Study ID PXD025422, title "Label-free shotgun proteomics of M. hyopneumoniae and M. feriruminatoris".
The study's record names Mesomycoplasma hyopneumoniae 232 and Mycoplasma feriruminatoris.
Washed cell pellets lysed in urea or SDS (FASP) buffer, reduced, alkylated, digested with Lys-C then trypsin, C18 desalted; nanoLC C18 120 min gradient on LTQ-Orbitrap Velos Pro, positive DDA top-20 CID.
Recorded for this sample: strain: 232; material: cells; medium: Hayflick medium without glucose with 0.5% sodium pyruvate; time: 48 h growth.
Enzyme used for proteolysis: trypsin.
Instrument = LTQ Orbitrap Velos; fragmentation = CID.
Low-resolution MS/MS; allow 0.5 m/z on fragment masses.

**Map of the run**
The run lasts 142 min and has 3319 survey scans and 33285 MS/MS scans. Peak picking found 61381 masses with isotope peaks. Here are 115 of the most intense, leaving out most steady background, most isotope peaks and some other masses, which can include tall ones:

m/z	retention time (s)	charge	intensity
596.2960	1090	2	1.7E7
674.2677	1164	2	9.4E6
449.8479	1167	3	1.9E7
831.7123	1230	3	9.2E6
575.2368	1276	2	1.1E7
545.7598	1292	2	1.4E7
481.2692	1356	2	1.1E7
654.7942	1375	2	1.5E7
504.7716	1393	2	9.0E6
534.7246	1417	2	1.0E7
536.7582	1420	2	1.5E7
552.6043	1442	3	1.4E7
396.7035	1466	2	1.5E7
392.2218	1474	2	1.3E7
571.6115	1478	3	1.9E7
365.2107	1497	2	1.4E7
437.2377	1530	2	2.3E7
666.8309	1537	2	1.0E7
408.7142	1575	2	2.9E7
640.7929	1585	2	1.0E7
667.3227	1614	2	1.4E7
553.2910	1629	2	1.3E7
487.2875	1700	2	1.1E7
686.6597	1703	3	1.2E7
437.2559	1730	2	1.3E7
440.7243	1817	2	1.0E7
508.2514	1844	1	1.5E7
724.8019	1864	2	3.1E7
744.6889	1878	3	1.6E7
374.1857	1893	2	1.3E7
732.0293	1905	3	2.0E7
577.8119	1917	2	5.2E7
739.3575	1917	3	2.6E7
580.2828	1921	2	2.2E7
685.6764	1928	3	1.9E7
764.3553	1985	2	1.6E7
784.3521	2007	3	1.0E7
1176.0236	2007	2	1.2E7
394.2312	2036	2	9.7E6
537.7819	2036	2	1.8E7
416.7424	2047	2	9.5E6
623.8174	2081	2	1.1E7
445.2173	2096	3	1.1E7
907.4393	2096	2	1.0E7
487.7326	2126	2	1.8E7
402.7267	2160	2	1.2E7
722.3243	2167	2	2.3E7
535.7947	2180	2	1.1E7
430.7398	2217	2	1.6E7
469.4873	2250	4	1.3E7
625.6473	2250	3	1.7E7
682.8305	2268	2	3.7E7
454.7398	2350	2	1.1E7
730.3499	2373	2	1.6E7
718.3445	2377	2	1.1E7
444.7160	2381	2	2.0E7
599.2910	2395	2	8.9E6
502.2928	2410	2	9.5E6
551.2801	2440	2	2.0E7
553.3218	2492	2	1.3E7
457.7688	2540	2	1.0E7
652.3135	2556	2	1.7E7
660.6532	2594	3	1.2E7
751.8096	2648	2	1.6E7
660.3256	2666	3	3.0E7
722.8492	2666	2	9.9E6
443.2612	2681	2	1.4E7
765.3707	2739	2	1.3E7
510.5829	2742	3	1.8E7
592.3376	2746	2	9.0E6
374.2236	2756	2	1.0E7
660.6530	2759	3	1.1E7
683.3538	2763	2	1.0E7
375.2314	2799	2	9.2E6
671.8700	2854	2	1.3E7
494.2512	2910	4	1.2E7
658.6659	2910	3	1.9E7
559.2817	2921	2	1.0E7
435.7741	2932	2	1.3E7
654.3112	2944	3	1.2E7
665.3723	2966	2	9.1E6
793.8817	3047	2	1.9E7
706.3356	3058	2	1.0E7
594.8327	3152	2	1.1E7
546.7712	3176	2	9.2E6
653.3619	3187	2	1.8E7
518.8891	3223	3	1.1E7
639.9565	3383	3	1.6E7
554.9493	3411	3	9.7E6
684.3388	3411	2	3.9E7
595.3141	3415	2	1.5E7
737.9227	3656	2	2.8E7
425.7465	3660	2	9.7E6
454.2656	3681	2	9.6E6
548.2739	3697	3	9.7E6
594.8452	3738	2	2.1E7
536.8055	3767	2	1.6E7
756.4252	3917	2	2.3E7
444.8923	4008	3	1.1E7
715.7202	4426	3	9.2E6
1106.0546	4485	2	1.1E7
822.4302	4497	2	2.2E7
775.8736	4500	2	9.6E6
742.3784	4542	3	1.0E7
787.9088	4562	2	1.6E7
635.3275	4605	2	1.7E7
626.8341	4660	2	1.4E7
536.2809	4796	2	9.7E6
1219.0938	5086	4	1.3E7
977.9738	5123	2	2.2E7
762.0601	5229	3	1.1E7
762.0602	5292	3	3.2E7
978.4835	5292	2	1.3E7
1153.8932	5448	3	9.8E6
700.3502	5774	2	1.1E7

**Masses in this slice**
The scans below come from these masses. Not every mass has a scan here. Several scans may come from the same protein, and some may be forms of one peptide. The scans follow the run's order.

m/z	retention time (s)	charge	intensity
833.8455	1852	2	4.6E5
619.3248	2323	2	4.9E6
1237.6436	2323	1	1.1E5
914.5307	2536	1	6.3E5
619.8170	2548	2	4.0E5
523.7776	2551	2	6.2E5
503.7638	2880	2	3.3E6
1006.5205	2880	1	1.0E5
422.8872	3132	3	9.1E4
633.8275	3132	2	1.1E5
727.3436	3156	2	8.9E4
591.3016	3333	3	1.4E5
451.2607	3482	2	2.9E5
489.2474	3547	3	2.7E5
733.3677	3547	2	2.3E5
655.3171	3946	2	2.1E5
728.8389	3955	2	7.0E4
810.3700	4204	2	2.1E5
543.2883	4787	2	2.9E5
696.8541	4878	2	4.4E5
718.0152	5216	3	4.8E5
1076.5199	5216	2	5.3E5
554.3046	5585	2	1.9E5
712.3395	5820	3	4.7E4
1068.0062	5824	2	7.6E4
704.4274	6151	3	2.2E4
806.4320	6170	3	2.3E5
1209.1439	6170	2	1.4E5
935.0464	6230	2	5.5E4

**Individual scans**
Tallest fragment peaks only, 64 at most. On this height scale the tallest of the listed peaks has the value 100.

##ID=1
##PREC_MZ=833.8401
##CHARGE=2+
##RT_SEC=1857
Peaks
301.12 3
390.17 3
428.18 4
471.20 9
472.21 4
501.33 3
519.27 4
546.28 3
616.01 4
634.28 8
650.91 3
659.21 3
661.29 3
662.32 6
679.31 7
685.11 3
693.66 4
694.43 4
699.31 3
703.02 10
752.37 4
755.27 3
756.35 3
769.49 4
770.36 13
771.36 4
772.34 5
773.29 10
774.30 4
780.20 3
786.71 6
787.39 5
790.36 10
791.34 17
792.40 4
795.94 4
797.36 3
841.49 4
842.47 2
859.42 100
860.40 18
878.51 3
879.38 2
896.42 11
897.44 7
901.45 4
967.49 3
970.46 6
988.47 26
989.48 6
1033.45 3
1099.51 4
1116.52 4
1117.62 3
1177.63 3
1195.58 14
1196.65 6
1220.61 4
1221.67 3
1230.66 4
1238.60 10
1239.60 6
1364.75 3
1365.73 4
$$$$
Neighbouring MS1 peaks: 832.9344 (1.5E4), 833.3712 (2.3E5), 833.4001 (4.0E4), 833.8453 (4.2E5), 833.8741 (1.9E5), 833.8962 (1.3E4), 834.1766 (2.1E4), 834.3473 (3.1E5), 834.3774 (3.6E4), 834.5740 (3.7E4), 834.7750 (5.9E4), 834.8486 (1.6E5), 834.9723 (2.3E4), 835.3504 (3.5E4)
Proposed sequence: DFSSNQEPQDENEK, probable, 90%
From: Lipoprotein (mhp378, Q600S6, Mesomycoplasma hyopneumoniae)
Assignments: y3 = 390.17, y4 = 519.27, y5 = 634.28, y7 = 859.42, y8 = 988.47, y9 = 1116.52, y10 = 1230.66, y12^2+ = 703.02, b6 = 679.31, b9 = 1033.45, y4-H2O = 501.33, y7-H2O = 841.49, y8-H2O = 970.46, y9-NH3 = 1099.51, b6-H2O = 661.29, b6-NH3 = 662.32, b7-H2O = 790.36, b7-NH3 = 791.34, b7-NH3 iso1 = 792.40, y7 iso1 = 860.40, y8 iso1 = 989.48, y9 iso1 = 1117.62

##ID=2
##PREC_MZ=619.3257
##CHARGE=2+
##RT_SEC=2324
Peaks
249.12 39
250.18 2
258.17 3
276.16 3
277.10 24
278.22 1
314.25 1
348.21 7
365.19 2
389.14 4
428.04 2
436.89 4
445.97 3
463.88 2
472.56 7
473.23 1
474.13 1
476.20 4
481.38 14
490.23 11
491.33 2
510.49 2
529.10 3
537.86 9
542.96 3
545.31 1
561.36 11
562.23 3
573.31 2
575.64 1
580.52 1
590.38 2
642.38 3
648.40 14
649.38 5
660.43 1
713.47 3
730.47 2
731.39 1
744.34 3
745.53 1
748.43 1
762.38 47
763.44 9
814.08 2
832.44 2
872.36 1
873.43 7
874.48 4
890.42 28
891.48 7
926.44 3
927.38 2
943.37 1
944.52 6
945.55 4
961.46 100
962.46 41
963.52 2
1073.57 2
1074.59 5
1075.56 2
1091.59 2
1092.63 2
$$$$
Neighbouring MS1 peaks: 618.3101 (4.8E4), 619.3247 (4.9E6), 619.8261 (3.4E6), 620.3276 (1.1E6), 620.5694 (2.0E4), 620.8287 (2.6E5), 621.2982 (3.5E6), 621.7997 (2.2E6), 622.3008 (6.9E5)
Proposed sequence: YLAQNSATLEK, confident, 99%
From: Elongation factor Ts (tsf, Q601Z2, Mesomycoplasma hyopneumoniae)
Assignments: y2 = 276.16, y3 = 389.14, y4 = 490.23, y5 = 561.36, y6 = 648.40, y7 = 762.38, y8 = 890.42, y9 = 961.46, y9^2+ = 481.38, y10 = 1074.59, y10^2+ = 537.86, b2 = 277.10, b3 = 348.21, b4 = 476.20, y2-H2O = 258.17, y7-H2O = 744.34, y8-NH3 = 873.43, a2 = 249.12, y4 iso1 = 491.33, y7-H2O iso1 = 745.53, y7 iso1 = 763.44, y8-NH3 iso1 = 874.48, y8 iso1 = 891.48, y10 iso1 = 1075.56

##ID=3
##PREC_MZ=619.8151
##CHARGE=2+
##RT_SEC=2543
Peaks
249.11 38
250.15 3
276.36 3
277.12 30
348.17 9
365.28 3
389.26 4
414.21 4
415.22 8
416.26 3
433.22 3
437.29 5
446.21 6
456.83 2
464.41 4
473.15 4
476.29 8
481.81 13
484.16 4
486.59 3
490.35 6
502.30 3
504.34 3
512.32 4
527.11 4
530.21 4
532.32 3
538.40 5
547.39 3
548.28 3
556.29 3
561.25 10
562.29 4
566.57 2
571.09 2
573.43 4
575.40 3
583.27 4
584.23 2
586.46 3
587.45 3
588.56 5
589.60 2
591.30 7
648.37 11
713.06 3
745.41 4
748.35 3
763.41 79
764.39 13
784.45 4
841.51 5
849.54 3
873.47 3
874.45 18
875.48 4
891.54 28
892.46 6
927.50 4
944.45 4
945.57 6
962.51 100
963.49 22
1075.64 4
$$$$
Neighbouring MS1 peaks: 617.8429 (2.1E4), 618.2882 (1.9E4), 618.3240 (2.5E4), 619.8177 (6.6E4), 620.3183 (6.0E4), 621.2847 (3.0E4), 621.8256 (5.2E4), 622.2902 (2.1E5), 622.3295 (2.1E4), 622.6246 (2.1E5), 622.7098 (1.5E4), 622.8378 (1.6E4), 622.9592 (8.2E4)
Against scan 2, the neutral mass is about 0.98 Da heavier. The peaks in common include that scan's b2, b3, b4, y3, y4, y5, y6 and y9^2+.
Proposed sequence: YLAQN[+0.9840]SATLEK, confident, 99%
From: Elongation factor Ts (tsf, Q601Z2, Mesomycoplasma hyopneumoniae)
Assignments: y3 = 389.26, y4 = 490.35, y5 = 561.25, y6 = 648.37, y7 = 763.41, y8 = 891.54, y8^2+ = 446.21, y9 = 962.51, y9^2+ = 481.81, b2 = 277.12, b3 = 348.17, b4 = 476.29, b5 = 591.30, y7-H2O = 745.41, y8-H2O = 873.47, y8-NH3 = 874.45, y9-H2O = 944.45, a2 = 249.11, y5 iso1 = 562.29, y7 iso1 = 764.39, y8-NH3 iso1 = 875.48, y8 iso1 = 892.46

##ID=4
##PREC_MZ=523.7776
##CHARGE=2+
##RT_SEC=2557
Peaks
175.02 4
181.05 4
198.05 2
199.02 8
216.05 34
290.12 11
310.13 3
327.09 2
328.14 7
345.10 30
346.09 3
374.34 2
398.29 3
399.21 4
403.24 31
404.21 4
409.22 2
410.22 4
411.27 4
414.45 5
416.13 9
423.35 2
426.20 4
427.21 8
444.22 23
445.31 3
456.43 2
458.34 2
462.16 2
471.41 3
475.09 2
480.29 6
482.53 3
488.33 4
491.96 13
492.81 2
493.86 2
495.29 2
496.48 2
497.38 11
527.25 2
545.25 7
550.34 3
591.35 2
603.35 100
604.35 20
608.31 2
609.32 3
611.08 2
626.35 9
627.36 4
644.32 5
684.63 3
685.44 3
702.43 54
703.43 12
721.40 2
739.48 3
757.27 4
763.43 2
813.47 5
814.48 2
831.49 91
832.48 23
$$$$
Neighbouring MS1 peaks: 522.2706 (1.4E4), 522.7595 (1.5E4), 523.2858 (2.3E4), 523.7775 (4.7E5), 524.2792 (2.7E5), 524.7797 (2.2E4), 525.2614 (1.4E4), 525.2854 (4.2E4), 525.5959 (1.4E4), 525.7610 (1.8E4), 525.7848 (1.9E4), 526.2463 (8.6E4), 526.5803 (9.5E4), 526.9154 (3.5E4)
Proposed sequence: SQEVTVLDR, confident, 99%
From: Lipoprotein (mhp378, Q600S6, Mesomycoplasma hyopneumoniae)
Assignments: y1 = 175.02, y2 = 290.12, y3 = 403.24, y5 = 603.35, y6 = 702.43, y7 = 831.49, y8^2+ = 480.29, b2 = 216.05, b3 = 345.10, b4 = 444.22, b5 = 545.25, b6 = 644.32, y6-NH3 = 685.44, y7-H2O = 813.47, b2-H2O = 198.05, b2-NH3 = 199.02, b3-H2O = 327.09, b3-NH3 = 328.14, b4-H2O = 426.20, b4-NH3 = 427.21, b5-H2O = 527.25, b6-H2O = 626.35, b7-H2O = 739.48, y7^2+ or a4 = 416.13, y3 iso1 = 404.21, b4 iso1 = 445.31, y5 iso1 = 604.35, y6 iso1 = 703.43, y7 iso1 = 832.48

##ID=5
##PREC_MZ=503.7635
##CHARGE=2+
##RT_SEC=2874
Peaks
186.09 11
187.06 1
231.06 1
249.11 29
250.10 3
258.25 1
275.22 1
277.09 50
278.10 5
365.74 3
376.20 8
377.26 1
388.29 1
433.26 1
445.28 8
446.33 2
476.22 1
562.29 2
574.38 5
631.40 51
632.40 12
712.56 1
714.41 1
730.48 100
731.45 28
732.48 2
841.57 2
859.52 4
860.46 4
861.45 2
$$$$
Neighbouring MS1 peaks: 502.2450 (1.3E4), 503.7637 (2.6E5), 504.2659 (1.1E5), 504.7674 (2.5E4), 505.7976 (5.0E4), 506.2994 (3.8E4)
Proposed sequence: FEVGEGIQK, confident, 99%
From: Elongation factor Ts (tsf, Q601Z2, Mesomycoplasma hyopneumoniae)
Assignments: y2 = 275.22, y3 = 388.29, y4 = 445.28, y5 = 574.38, y6 = 631.40, y7 = 730.48, y7^2+ = 365.74, y8 = 859.52, b2 = 277.09, b3 = 376.20, b4 = 433.26, b5 = 562.29, b8 = 860.46, b7-H2O = 714.41, a2 = 249.11, b3 iso1 = 377.26, y4 iso1 = 446.33, y6 iso1 = 632.40, y7 iso1 = 731.45, b8 iso1 = 861.45

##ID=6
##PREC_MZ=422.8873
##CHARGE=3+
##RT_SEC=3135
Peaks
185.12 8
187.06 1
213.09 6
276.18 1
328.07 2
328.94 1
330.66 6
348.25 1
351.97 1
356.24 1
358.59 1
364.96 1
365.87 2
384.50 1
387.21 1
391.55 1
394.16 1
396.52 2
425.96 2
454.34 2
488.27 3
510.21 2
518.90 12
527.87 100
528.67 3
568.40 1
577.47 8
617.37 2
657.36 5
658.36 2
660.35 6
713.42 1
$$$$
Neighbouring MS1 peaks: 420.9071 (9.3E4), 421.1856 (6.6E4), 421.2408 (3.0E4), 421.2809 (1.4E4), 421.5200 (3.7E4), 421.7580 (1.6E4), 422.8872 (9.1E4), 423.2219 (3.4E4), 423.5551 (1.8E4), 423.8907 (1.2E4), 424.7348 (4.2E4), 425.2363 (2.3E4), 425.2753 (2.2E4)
Proposed sequence: LVFGHTFSSSGK, confident, 99%
From: Lipoprotein (mhp378, Q600S6, Mesomycoplasma hyopneumoniae)
Assignments: y8^2+ = 425.96, y9^2+ = 454.34, y10^2+ = 527.87, y11^2+ = 577.47, b2 = 213.09, b6^2+ = 328.07, y10-H2O^2+ = 518.90, a2 = 185.12

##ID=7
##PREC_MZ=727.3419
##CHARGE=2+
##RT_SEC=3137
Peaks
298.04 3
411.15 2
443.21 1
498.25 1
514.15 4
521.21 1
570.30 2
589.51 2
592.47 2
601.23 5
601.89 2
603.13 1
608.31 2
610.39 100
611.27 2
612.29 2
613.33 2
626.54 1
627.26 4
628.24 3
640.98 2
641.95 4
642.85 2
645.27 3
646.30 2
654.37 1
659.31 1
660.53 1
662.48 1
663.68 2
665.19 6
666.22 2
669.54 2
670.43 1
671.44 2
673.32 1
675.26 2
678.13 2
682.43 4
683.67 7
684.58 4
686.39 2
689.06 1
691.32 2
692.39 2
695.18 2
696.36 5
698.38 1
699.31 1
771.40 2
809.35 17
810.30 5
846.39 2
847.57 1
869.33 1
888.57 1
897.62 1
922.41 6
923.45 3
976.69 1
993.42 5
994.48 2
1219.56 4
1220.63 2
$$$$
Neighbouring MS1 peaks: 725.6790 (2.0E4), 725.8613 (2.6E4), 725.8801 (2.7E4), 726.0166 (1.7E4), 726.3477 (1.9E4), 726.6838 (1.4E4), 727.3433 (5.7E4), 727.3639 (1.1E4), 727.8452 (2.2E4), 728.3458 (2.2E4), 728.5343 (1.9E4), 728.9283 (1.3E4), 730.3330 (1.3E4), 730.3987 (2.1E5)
Proposed sequence: SFPEALSGGSTDSAK, confident, 99%
From: Lipoprotein (mhp378, Q600S6, Mesomycoplasma hyopneumoniae)
Assignments: y7 = 665.19, y9 = 809.35, y10 = 922.41, y11 = 993.42, y13 = 1219.56, y13^2+ = 610.39, b6 = 645.27, y13-H2O^2+ = 601.23, b5-H2O = 514.15, b6-H2O = 627.26, y7 iso1 = 666.22, y9 iso1 = 810.30, y10 iso1 = 923.45, y11 iso1 = 994.48, y13 iso1 = 1220.63

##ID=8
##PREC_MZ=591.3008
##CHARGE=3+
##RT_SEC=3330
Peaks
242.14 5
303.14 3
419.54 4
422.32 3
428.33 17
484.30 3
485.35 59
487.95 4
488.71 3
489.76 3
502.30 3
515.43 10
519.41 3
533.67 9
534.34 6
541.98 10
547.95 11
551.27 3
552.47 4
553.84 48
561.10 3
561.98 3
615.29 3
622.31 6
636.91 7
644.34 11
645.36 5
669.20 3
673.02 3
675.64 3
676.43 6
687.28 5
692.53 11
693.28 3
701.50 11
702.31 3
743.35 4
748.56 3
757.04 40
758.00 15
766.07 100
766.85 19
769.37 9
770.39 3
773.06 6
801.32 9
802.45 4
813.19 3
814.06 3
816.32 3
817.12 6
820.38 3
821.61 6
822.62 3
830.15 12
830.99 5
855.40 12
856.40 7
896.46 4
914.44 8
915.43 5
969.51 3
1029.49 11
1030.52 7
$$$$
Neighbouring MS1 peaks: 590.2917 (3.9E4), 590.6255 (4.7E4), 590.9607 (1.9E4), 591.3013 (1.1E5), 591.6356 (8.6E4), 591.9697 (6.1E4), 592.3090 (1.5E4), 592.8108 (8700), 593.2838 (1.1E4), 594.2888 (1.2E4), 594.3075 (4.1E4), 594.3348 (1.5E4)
Proposed sequence: IKEEDKPYFAEFQK, confident, 99%
From: Lipoprotein (mhp378, Q600S6, Mesomycoplasma hyopneumoniae)
Assignments: y3 = 422.32, y4 = 551.27, y5 = 622.31, y6 = 769.37, y8 = 1029.49, y8^2+ = 515.43, y10^2+ = 636.91, y11^2+ = 701.50, y12^2+ = 766.07, y13^2+ = 830.15, y13^3+ = 553.84, b2 = 242.14, b5 = 615.29, b6 = 743.35, b8^2+ = 502.30, y11-H2O^2+ = 692.53, y12-H2O^2+ = 757.04, y6 iso1 = 770.39, y8 iso1 = 1030.52

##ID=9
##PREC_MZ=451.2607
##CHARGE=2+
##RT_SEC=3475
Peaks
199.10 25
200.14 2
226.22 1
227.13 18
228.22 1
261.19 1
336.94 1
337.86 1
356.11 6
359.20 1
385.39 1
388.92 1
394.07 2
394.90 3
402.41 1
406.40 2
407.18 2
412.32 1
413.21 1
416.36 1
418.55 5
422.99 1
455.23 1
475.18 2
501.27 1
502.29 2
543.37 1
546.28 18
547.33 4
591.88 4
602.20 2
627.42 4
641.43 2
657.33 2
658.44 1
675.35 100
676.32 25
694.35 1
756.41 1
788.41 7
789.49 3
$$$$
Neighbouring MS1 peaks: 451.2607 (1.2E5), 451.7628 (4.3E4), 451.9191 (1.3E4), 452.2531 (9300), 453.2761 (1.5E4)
Proposed sequence: IIEVWNK, probable, 85%
From: Lipoprotein (mhp378, Q600S6, Mesomycoplasma hyopneumoniae)
Assignments: y4 = 546.28, y5 = 675.35, y6 = 788.41, y6^2+ = 394.90, b2 = 227.13, b3 = 356.11, b5 = 641.43, y5-H2O = 657.33, a2 = 199.10, y4 iso1 = 547.33, y5 iso1 = 676.32, y6 iso1 = 789.49

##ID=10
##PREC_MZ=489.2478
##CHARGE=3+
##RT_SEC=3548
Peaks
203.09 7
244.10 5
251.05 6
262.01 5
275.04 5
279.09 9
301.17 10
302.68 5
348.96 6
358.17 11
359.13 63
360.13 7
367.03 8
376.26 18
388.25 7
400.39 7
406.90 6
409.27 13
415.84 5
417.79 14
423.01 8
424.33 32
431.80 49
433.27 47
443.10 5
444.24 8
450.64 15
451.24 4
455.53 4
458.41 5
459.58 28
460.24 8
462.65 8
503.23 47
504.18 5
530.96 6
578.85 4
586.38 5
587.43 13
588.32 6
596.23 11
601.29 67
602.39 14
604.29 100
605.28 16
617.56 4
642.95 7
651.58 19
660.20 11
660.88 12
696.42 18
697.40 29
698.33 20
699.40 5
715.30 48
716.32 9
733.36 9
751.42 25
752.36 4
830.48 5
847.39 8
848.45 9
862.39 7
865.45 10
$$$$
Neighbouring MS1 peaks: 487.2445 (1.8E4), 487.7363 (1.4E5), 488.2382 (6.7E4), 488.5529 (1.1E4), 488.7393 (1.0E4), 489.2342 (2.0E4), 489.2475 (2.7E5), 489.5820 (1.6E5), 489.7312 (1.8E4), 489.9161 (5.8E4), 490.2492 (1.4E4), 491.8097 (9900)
Proposed sequence: RSDLENFTDLQK, confident, 99%
From: Lipoprotein (mhp378, Q600S6, Mesomycoplasma hyopneumoniae)
Assignments: y2 = 275.04, y3 = 388.25, y4 = 503.23, y5 = 604.29, y5^2+ = 302.68, y6 = 751.42, y6^2+ = 376.26, y7 = 865.45, y7^2+ = 433.27, b2 = 244.10, b3 = 359.13, b5 = 601.29, b5^2+ = 301.17, b6 = 715.30, b6^2+ = 358.17, b7 = 862.39, b7^2+ = 431.80, b10^2+ = 596.23, b11^2+ = 660.20, y5-H2O = 586.38, y6-H2O = 733.36, y7-H2O = 847.39, y7-H2O^2+ = 424.33, b10-H2O^2+ = 587.43, a4 = 444.24, b3 iso1 = 360.13, y4 iso1 = 504.18, b5 iso1 = 602.39, y5 iso1 = 605.28, b6 iso1 = 716.32, y6 iso1 = 752.36

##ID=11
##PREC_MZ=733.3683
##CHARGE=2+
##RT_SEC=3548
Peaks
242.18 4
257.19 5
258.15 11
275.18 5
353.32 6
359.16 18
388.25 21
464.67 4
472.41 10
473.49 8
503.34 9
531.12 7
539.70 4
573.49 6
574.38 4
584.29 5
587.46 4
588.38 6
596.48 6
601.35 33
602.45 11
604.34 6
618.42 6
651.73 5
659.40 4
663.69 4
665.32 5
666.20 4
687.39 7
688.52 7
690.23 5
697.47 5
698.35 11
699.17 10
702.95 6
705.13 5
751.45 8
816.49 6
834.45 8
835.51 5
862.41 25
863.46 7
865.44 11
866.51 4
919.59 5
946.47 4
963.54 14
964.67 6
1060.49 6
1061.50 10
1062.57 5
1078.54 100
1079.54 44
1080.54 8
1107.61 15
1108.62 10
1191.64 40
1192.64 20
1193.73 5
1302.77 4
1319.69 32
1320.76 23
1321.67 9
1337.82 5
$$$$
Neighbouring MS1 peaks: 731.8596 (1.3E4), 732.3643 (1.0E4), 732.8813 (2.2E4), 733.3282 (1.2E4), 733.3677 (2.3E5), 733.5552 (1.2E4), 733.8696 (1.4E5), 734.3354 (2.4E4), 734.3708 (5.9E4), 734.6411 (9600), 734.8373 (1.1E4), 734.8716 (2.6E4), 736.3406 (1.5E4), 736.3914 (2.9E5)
The same neutral mass as scan 10, at another charge and at about the same time. Recurring here: scan 10's b5, b7, y2, y3, y4, y5, y6 and y7.
Proposed sequence: RSDLENFTDLQK, confident, 99%
From: Lipoprotein (mhp378, Q600S6, Mesomycoplasma hyopneumoniae)
Assignments: y2 = 275.18, y3 = 388.25, y4 = 503.34, y5 = 604.34, y6 = 751.45, y7 = 865.44, y9 = 1107.61, b3 = 359.16, b4 = 472.41, b5 = 601.35, b7 = 862.41, b8 = 963.54, b9 = 1078.54, b10 = 1191.64, b11 = 1319.69, y2-H2O = 257.19, y2-NH3 = 258.15, b5-NH3 = 584.29, b6-H2O = 697.47, b6-NH3 = 698.35, b8-NH3 = 946.47, b9-H2O = 1060.49, b9-NH3 = 1061.50, b11-NH3 = 1302.77, a5 = 573.49, a6 = 687.39, a7 = 834.45, b5 iso1 = 602.45, b7 iso1 = 863.46, y7 iso1 = 866.51, b8 iso1 = 964.67, b9-NH3 iso1 = 1062.57, b9 iso1 = 1079.54, y9 iso1 = 1108.62, b10 iso1 = 1192.64, b11 iso1 = 1320.76

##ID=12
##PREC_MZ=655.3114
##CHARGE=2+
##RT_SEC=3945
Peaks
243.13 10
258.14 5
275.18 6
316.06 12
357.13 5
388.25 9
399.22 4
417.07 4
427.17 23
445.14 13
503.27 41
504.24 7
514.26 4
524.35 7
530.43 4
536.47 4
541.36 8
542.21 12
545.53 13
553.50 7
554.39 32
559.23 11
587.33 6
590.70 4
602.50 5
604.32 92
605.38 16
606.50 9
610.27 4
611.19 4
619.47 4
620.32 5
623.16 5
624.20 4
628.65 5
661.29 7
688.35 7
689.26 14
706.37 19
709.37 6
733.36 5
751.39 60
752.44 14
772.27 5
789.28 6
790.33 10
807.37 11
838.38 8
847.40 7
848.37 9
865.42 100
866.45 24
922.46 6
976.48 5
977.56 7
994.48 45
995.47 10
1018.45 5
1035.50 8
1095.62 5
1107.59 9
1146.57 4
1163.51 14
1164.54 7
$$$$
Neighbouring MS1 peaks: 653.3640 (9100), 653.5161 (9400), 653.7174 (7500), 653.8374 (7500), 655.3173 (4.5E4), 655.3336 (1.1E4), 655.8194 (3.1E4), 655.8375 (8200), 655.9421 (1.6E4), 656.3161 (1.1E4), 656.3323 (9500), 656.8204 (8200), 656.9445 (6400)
Relative to scan 10, this peptide measures about 156.11 Da lighter. Shared peaks include that scan's y2, y3, y4, y5, y6 and y7. Shifted by that mass: that scan's b5 to 445.14 (b4 here), b6 to 559.23 (b5 here), b7 to 706.37 (b6 here).
Proposed sequence: SDLENFTDLQK, probable, 90%
From: Lipoprotein (mhp378, Q600S6, Mesomycoplasma hyopneumoniae)
Assignments: y2 = 275.18, y3 = 388.25, y4 = 503.27, y5 = 604.32, y6 = 751.39, y7 = 865.42, y8 = 994.48, y9 = 1107.59, y9^2+ = 554.39, b3 = 316.06, b4 = 445.14, b5 = 559.23, b6 = 706.37, b7 = 807.37, b8 = 922.46, b9 = 1035.50, b10 = 1163.51, y2-NH3 = 258.14, y5-NH3 = 587.33, y6-H2O = 733.36, y7-H2O = 847.40, y7-NH3 = 848.37, y8-H2O = 976.48, b4-H2O = 427.17, b5-H2O = 541.36, b5-NH3 = 542.21, b6-H2O = 688.35, b6-NH3 = 689.26, b7-H2O = 789.28, b7-NH3 = 790.33, b9-NH3 = 1018.45, b10-NH3 = 1146.57, y4 iso1 = 504.24, y5 iso1 = 605.38, y6 iso1 = 752.44, y7 iso1 = 866.45, y8 iso1 = 995.47, b10 iso1 = 1164.54

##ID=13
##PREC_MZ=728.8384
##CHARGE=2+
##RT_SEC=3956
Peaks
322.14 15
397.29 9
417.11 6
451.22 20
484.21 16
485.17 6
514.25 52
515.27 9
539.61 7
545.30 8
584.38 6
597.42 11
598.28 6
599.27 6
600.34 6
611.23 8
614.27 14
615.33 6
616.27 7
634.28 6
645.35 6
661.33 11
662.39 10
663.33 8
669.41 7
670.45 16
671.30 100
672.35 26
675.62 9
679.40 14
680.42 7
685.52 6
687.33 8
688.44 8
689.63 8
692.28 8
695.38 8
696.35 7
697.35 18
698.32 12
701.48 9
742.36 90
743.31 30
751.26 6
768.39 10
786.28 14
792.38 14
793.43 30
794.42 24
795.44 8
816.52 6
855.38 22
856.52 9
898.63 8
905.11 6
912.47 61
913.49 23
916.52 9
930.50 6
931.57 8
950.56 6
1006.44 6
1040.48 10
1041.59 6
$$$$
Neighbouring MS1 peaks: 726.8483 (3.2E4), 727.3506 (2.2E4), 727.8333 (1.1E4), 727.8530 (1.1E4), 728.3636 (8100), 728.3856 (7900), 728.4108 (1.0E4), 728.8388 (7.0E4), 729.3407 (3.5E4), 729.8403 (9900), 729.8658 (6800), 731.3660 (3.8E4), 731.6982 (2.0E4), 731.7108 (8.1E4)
Proposed sequence: VSDDQGLAGYEFR, confident, 99%
From: Lipoprotein (mhp378, Q600S6, Mesomycoplasma hyopneumoniae)
Assignments: y2 = 322.14, y3 = 451.22, y4 = 614.27, y5 = 671.30, y6 = 742.36, y7 = 855.38, y8 = 912.47, y9 = 1040.48, y12^2+ = 679.40, b4 = 417.11, b5 = 545.30, b8 = 786.28, b10 = 1006.44, b7-H2O = 697.35, b8-H2O = 768.39, a7 = 687.33, y4 iso1 = 615.33, y5 iso1 = 672.35, y6 iso1 = 743.31, y7 iso1 = 856.52, y8 iso1 = 913.49, y9 iso1 = 1041.59

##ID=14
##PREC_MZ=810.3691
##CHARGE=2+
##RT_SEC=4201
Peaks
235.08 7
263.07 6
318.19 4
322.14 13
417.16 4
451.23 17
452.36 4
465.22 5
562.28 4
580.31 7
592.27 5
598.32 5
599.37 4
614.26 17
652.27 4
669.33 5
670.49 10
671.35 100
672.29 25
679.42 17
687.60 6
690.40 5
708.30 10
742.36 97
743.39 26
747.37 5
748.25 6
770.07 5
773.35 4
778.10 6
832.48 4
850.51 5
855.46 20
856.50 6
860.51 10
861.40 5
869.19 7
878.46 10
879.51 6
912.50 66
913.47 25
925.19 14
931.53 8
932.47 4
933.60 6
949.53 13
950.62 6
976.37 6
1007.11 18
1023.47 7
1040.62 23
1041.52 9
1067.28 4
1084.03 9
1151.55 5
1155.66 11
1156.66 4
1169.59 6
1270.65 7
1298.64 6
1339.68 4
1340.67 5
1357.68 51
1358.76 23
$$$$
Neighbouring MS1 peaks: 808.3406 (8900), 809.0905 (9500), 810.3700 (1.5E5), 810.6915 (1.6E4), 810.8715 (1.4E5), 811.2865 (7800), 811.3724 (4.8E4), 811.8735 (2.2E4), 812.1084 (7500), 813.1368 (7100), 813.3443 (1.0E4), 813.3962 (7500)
Relative to scan 13, this peptide measures about 163.06 Da heavier. The peaks in common include scan 13's y3, y4, y5, y6, y7, y8, y9 and y12^2+. Shifted by that mass: that scan's b4 to 580.31 (b5 here), b5 to 708.30 (b6 here), b8 to 949.53 (b9 here), b10 to 1169.59 (b11 here).
Proposed sequence: YVSDDQGLAGYEFR, confident, 99%
From: Lipoprotein (mhp378, Q600S6, Mesomycoplasma hyopneumoniae)
Assignments: y3 = 451.23, y4 = 614.26, y5 = 671.35, y6 = 742.36, y7 = 855.46, y8 = 912.50, y9 = 1040.62, y10 = 1155.66, y11 = 1270.65, y12 = 1357.68, y12^2+ = 679.42, b2 = 263.07, b4 = 465.22, b5 = 580.31, b6 = 708.30, b8 = 878.46, b9 = 949.53, b11 = 1169.59, b12 = 1298.64, y9-NH3 = 1023.47, y12-H2O = 1339.68, y12-NH3 = 1340.67, y12-H2O^2+ = 670.49, b5-H2O = 562.28, b6-H2O = 690.40, b7-H2O = 747.37, b7-NH3 = 748.25, b8-H2O = 860.51, b9-H2O = 931.53, b11-H2O = 1151.55, a8 = 850.51, y2 or a3 = 322.14, y3 iso1 = 452.36, y5 iso1 = 672.29, y6 iso1 = 743.39, y7 iso1 = 856.50, b8 iso1 = 879.51, y8 iso1 = 913.47, b9 iso1 = 950.62, y9 iso1 = 1041.52, y10 iso1 = 1156.66, y12 iso1 = 1358.76

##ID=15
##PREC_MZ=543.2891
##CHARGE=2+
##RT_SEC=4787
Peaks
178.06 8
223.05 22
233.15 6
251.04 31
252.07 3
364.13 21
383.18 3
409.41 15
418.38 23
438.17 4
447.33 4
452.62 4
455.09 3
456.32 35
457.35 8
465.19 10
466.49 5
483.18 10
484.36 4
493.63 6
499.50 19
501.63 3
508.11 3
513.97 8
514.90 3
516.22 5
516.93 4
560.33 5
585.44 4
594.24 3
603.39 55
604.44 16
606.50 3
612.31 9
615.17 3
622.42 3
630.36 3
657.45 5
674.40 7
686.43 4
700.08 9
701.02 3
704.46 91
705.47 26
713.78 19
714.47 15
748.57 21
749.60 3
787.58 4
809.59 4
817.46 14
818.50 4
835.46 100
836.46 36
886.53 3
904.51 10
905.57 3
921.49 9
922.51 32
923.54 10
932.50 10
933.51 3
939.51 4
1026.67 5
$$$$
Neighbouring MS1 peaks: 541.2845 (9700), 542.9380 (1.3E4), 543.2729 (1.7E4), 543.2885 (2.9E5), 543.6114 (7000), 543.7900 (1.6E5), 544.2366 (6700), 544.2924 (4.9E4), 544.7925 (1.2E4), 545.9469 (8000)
Proposed sequence: YSMTFPLVK, confident, 99%
From: Lipoprotein (mhp378, Q600S6, Mesomycoplasma hyopneumoniae)
Assignments: y4 = 456.32, y5 = 603.39, y6 = 704.46, y7 = 835.46, y7^2+ = 418.38, y8 = 922.51, b2 = 251.04, b4 = 483.18, b5 = 630.36, b8 = 939.51, y6-H2O = 686.43, y7-H2O = 817.46, y7-H2O^2+ = 409.41, y8-H2O = 904.51, b2-H2O = 233.15, b3-H2O = 364.13, b4-H2O = 465.19, b5-H2O = 612.31, b8-H2O = 921.49, a2 = 223.05, y4 iso1 = 457.35, b4 iso1 = 484.36, y5 iso1 = 604.44, y6 iso1 = 705.47, y7 iso1 = 836.46, y8 iso1 = 923.54

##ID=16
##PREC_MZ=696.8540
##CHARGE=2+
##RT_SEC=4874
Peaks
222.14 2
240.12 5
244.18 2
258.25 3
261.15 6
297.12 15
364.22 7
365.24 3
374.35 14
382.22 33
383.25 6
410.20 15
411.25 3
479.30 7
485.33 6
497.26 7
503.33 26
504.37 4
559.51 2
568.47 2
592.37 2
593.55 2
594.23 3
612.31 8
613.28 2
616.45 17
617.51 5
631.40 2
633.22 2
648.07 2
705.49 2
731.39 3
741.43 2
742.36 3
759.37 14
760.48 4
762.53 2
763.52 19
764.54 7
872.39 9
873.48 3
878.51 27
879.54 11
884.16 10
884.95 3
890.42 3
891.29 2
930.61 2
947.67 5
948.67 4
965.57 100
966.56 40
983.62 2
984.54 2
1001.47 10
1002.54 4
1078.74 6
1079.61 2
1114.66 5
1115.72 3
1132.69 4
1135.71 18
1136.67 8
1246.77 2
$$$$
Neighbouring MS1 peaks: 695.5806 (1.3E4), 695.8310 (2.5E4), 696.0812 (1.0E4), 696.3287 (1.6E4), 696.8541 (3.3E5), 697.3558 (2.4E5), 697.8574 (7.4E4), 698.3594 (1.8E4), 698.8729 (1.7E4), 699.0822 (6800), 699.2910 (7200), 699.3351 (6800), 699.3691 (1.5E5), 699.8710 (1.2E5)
Proposed sequence: EQGISDFLEINK, confident, 99%
From: Lipoprotein (mhp378, Q600S6, Mesomycoplasma hyopneumoniae)
Assignments: y2 = 261.15, y3 = 374.35, y4 = 503.33, y5 = 616.45, y6 = 763.52, y6^2+ = 382.22, y7 = 878.51, y8 = 965.57, y9 = 1078.74, y10 = 1135.71, y10^2+ = 568.47, b2 = 258.25, b8 = 890.42, b10 = 1132.69, y2-NH3 = 244.18, y4-H2O = 485.33, b2-H2O = 240.12, b3-H2O = 297.12, b4-H2O = 410.20, b5-H2O = 497.26, b6-H2O = 612.31, b7-H2O = 759.37, b8-H2O = 872.39, b9-H2O = 1001.47, b10-H2O = 1114.66, y4 iso1 = 504.37, y5 iso1 = 617.51, y6 iso1 = 764.54, y7 iso1 = 879.54, b8 iso1 = 891.29, y8 iso1 = 966.56, y9 iso1 = 1079.61, y10 iso1 = 1136.67

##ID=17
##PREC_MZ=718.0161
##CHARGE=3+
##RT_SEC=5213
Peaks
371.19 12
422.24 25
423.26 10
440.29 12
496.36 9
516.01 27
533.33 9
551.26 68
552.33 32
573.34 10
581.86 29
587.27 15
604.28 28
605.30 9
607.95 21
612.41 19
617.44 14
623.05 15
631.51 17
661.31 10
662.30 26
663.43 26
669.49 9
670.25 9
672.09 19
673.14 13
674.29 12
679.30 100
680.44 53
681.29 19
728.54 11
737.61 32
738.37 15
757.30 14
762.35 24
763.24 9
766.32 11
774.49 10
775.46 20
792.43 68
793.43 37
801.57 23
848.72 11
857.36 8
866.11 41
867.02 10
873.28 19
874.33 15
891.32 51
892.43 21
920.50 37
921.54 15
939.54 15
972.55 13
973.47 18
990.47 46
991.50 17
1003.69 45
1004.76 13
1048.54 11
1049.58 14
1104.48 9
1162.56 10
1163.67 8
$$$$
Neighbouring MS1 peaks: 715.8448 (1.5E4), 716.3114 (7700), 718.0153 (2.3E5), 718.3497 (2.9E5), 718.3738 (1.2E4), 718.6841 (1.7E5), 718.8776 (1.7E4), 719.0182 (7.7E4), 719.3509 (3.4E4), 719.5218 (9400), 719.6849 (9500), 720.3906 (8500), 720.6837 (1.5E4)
Proposed sequence: QNVDFSAEVNQQIQEFQK, confident, 99%
From: Elongation factor Ts (tsf, Q601Z2, Mesomycoplasma hyopneumoniae)
Assignments: y3 = 422.24, y4 = 551.26, y5 = 679.30, y6 = 792.43, y7 = 920.50, y8 = 1048.54, y9 = 1162.56, y9^2+ = 581.86, y10^2+ = 631.51, y14^2+ = 848.72, b5 = 604.28, b7 = 762.35, b8 = 891.32, b9 = 990.47, b10 = 1104.48, b13^2+ = 737.61, b14^2+ = 801.57, b15^2+ = 866.11, b16^2+ = 939.54, b17^2+ = 1003.69, y5-H2O = 661.31, y5-NH3 = 662.30, b5-NH3 = 587.27, b11-H2O^2+ = 607.95, b13-H2O^2+ = 728.54, y4 iso1 = 552.33, b5 iso1 = 605.30, y5 iso1 = 680.44, b7 iso1 = 763.24, y6 iso1 = 793.43, b8 iso1 = 892.43, y7 iso1 = 921.54, b9 iso1 = 991.50, y9 iso1 = 1163.67

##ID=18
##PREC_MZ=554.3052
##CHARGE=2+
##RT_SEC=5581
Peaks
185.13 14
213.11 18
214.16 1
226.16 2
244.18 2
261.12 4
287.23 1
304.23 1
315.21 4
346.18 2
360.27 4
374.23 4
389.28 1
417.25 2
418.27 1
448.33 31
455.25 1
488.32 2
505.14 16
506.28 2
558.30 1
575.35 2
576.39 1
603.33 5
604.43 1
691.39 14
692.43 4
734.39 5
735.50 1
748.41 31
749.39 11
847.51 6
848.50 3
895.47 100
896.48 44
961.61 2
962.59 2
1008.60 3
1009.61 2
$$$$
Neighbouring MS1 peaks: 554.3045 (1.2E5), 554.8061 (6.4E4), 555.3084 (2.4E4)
Proposed sequence: VLFGWMINK, confident, 99%
From: Lipoprotein (mhp378, Q600S6, Mesomycoplasma hyopneumoniae)
Assignments: y2 = 261.12, y3 = 374.23, y5 = 691.39, y6 = 748.41, y7 = 895.47, y7^2+ = 448.33, y8 = 1008.60, b2 = 213.11, b3 = 360.27, b4 = 417.25, b5 = 603.33, b6 = 734.39, b7 = 847.51, b8 = 961.61, y4-NH3 = 488.32, a2 = 185.13, a5 = 575.35, y8^2+ or y4 = 505.14, b5 iso1 = 604.43, y5 iso1 = 692.43, b6 iso1 = 735.50, y6 iso1 = 749.39, b7 iso1 = 848.50, y7 iso1 = 896.48, y8 iso1 = 1009.61

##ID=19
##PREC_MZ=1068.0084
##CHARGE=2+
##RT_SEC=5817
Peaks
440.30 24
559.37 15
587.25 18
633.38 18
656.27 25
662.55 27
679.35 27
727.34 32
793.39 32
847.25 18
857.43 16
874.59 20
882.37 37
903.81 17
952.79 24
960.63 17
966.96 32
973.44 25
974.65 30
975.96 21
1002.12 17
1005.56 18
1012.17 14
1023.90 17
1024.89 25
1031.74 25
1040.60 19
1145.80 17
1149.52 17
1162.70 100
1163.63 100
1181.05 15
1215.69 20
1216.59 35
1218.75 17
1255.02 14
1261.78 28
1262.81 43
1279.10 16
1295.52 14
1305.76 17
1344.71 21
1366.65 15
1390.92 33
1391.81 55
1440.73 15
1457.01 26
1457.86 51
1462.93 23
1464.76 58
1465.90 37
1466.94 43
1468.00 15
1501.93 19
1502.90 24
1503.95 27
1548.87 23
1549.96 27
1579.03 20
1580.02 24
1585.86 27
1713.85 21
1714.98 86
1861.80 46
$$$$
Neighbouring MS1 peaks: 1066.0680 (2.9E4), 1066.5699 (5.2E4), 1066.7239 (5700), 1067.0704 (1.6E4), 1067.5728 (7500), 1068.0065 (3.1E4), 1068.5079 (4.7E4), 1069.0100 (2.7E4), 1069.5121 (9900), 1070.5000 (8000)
Relative to scan 17, this peptide measures about 17.02 Da lighter. Shared peaks include that scan's y5 and y9. Shifted by that mass: that scan's b5 to 587.25, b8 to 874.59, b9 to 973.44.
Proposed sequence: [-17.0265]-QNVDFSAEVNQQIQEFQK, confident, 99%
From: Elongation factor Ts (tsf, Q601Z2, Mesomycoplasma hyopneumoniae)
Assignments: y5 = 679.35, y9 = 1162.70, y10 = 1261.78, y11 = 1390.92, y13 = 1548.87, b4 = 440.30, b5 = 587.25, b8 = 874.59, b9 = 973.44, b11 = 1215.69, b13 = 1457.01, b15 = 1713.85, b6-H2O = 656.27, b7-H2O = 727.34, b8-NH3 = 857.43, a5 = 559.37, y13 iso1 = 1549.96

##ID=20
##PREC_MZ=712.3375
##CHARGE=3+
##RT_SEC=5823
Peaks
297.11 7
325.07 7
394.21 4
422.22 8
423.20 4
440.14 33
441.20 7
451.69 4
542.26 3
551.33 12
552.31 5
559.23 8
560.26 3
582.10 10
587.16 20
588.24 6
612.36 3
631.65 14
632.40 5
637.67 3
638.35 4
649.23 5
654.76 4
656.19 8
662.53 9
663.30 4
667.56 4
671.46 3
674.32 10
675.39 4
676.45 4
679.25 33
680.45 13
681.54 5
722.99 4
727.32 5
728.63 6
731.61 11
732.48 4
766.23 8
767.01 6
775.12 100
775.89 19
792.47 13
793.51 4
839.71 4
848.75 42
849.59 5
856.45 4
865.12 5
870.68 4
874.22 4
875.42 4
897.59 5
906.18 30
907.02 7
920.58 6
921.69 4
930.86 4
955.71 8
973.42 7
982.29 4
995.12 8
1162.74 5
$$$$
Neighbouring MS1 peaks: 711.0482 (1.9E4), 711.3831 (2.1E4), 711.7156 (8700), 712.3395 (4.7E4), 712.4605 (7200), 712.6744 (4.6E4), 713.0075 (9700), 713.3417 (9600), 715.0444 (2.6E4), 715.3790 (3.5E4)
Same neutral mass as scan 19, in a different charge state and at about the same time. Shared peaks include that scan's b4, b5, b8, b9, y5 and y9.
Proposed sequence: [-17.0265]-QNVDFSAEVNQQIQEFQK, confident, 99%
From: Elongation factor Ts (tsf, Q601Z2, Mesomycoplasma hyopneumoniae)
Assignments: y4 = 551.33, y5 = 679.25, y6 = 792.47, y7 = 920.58, y9 = 1162.74, y9^2+ = 582.10, y10^2+ = 631.65, y12^2+ = 731.61, y13^2+ = 775.12, y14^2+ = 848.75, y15^2+ = 906.18, b3 = 325.07, b4 = 440.14, b5 = 587.16, b6 = 674.32, b8 = 874.22, b9 = 973.42, b17^2+ = 995.12, b6-H2O = 656.19, b7-H2O = 727.32, a3 = 297.11, a5 = 559.23, y13-H2O^2+ or y13-NH3^2+ = 766.23, b4 iso1 = 441.20, y4 iso1 = 552.31, b5 iso1 = 588.24, b6 iso1 = 675.39, y5 iso1 = 680.45, y6 iso1 = 793.51, y7 iso1 = 921.69

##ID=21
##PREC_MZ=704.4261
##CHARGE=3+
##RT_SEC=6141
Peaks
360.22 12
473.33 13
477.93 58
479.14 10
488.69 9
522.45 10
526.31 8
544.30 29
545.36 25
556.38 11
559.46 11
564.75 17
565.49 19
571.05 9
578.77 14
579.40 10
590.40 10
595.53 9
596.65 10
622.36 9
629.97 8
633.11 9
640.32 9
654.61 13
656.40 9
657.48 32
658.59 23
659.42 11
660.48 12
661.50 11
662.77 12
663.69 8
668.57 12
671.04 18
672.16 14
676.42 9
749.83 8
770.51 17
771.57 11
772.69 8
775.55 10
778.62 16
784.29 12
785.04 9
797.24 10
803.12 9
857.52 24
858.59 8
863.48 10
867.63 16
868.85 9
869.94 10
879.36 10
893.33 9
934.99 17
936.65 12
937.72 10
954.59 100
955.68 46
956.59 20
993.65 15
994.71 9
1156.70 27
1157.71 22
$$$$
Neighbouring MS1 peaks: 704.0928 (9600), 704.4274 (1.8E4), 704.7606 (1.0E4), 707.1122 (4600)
Proposed sequence: IKLPNIVTNYPSLLAIVNK via the M+1 peak, confident, 99%
From: Lipoprotein (mhp378, Q600S6, Mesomycoplasma hyopneumoniae)
Assignments: y3 = 360.22, y4 = 473.33, y5 = 544.30, y6 = 657.48, y7 = 770.51, y8 = 857.52, y9 = 954.59, y9^2+ = 477.93, y10^2+ = 559.46, y17^2+ = 934.99, b7 = 778.62, b9 = 993.65, b10 = 1156.70, b10^2+ = 578.77, b12^2+ = 671.04, y5-H2O = 526.31, y8 iso1 = 858.59, y9 iso1 = 955.68, b9 iso1 = 994.71, b10 iso1 = 1157.71

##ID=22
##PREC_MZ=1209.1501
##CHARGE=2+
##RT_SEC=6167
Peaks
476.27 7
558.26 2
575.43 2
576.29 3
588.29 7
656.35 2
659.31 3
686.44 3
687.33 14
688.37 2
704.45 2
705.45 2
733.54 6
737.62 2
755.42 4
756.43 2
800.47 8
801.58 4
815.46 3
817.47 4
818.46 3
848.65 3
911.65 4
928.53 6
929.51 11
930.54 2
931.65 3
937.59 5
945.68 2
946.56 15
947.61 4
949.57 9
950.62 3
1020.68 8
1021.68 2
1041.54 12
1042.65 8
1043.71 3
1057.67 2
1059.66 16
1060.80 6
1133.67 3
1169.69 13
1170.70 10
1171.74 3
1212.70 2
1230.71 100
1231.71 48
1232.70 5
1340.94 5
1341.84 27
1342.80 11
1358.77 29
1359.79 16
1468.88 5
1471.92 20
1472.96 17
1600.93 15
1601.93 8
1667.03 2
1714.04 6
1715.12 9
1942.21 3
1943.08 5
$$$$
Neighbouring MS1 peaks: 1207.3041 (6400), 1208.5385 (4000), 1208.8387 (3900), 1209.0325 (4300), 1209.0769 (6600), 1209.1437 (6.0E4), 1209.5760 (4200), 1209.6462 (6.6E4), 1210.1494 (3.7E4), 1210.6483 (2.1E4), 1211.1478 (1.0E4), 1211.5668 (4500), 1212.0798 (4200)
Proposed sequence: QLSEFVLELQPLATDSAVTVEK, confident, 99%
From: Elongation factor Ts (tsf, Q601Z2, Mesomycoplasma hyopneumoniae)
Assignments: y4 = 476.27, y5 = 575.43, y7 = 733.54, y9 = 949.57, y10 = 1020.68, y11 = 1133.67, y12 = 1230.71, y13 = 1358.77, y14 = 1471.92, y15 = 1600.93, y16 = 1714.04, b6 = 704.45, b7 = 817.47, b8 = 946.56, b9 = 1059.66, b13 = 1468.88, y9-H2O = 931.65, y12-H2O = 1212.70, y13-NH3 = 1341.84, y18-NH3 = 1943.08, b5-NH3 = 588.29, b6-H2O = 686.44, b6-NH3 = 687.33, b7-NH3 = 800.47, b8-H2O = 928.53, b8-NH3 = 929.51, b9-H2O = 1041.54, b10-H2O = 1169.69, b15-H2O = 1667.03, b6-NH3 iso1 = 688.37, b7-NH3 iso1 = 801.58, b8-NH3 iso1 = 930.54, b8 iso1 = 947.61, y9 iso1 = 950.62, y10 iso1 = 1021.68, b9 iso1 = 1060.80, y12 iso1 = 1231.71, y13-NH3 iso1 = 1342.80, y13 iso1 = 1359.79, y14 iso1 = 1472.96, y15 iso1 = 1601.93

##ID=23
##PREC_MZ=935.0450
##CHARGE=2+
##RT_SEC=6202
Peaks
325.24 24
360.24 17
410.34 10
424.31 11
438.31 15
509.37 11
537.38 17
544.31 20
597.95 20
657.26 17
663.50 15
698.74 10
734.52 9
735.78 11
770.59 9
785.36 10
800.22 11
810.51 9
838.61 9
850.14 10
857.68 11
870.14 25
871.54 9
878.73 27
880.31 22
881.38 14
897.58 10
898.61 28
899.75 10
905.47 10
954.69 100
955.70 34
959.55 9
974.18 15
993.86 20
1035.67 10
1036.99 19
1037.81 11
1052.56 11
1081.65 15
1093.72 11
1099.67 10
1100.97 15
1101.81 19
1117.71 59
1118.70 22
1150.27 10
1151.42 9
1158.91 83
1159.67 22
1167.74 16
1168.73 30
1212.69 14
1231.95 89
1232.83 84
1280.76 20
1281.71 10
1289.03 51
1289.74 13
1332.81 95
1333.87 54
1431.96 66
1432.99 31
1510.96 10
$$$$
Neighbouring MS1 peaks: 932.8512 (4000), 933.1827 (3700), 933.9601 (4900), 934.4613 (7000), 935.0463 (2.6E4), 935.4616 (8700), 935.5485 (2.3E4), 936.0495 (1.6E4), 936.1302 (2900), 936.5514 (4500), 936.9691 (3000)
Proposed sequence: LPNIVTNYPSLLAIVNK, confident, 99%
From: Lipoprotein (mhp378, Q600S6, Mesomycoplasma hyopneumoniae)
Assignments: y3 = 360.24, y5 = 544.31, y7 = 770.59, y8 = 857.68, y9 = 954.69, y10 = 1117.71, y11 = 1231.95, y12 = 1332.81, y13 = 1431.96, y16^2+ = 878.73, b3 = 325.24, b4 = 438.31, b5 = 537.38, b10 = 1099.67, b11 = 1212.69, b7-H2O = 734.52, b8-H2O = 897.58, b8-NH3 = 898.61, b10-H2O = 1081.65, a4 = 410.34, a5 = 509.37, b8-NH3 iso1 = 899.75, y9 iso1 = 955.70, y10 iso1 = 1118.70, y11 iso1 = 1232.83, y12 iso1 = 1333.87, y13 iso1 = 1432.99

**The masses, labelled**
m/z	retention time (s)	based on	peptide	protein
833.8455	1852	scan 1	DFSSNQEPQDENEK	mhp378
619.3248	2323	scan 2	YLAQNSATLEK	tsf
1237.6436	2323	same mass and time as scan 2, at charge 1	YLAQNSATLEK	tsf
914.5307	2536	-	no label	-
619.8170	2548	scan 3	YLAQN[+0.9840]SATLEK	tsf
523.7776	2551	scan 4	SQEVTVLDR	mhp378
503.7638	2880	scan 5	FEVGEGIQK	tsf
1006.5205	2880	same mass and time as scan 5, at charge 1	FEVGEGIQK	tsf
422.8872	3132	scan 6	LVFGHTFSSSGK	mhp378
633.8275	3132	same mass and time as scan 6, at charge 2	LVFGHTFSSSGK	mhp378
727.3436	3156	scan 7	SFPEALSGGSTDSAK	mhp378
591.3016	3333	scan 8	IKEEDKPYFAEFQK	mhp378
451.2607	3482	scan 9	IIEVWNK	mhp378
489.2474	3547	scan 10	RSDLENFTDLQK	mhp378
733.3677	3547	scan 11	RSDLENFTDLQK	mhp378
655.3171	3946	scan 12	SDLENFTDLQK	mhp378
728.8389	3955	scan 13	VSDDQGLAGYEFR	mhp378
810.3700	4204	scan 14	YVSDDQGLAGYEFR	mhp378
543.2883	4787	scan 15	YSMTFPLVK	mhp378
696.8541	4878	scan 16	EQGISDFLEINK	mhp378
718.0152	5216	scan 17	QNVDFSAEVNQQIQEFQK	tsf
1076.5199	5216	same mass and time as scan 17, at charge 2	QNVDFSAEVNQQIQEFQK	tsf
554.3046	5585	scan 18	VLFGWMINK	mhp378
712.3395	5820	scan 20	[-17.0265]-QNVDFSAEVNQQIQEFQK	tsf
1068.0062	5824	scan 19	[-17.0265]-QNVDFSAEVNQQIQEFQK	tsf
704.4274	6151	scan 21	IKLPNIVTNYPSLLAIVNK via the M+1 peak	mhp378
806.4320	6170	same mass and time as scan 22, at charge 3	QLSEFVLELQPLATDSAVTVEK	tsf
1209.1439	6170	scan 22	QLSEFVLELQPLATDSAVTVEK	tsf
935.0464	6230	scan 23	LPNIVTNYPSLLAIVNK	mhp378

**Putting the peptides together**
- Scans 1, 4, 6, 7, 8, 9, 10, 11, 12, 13, 14, 15, 16, 18, 21 and 23: 15 peptides of Lipoprotein (mhp378, Q600S6, Mesomycoplasma hyopneumoniae). These scans cover residues 56-67, 75-81, 118-159, 167-178, 205-213, 224-237, 256-281, 289-303 and 328-336 of its 708 residues.
- Scans 2, 3, 5, 17, 19, 20 and 22: 4 peptides of Elongation factor Ts (tsf, Q601Z2, Mesomycoplasma hyopneumoniae). These scans cover residues 240-272 and 276-302 of its 303 residues.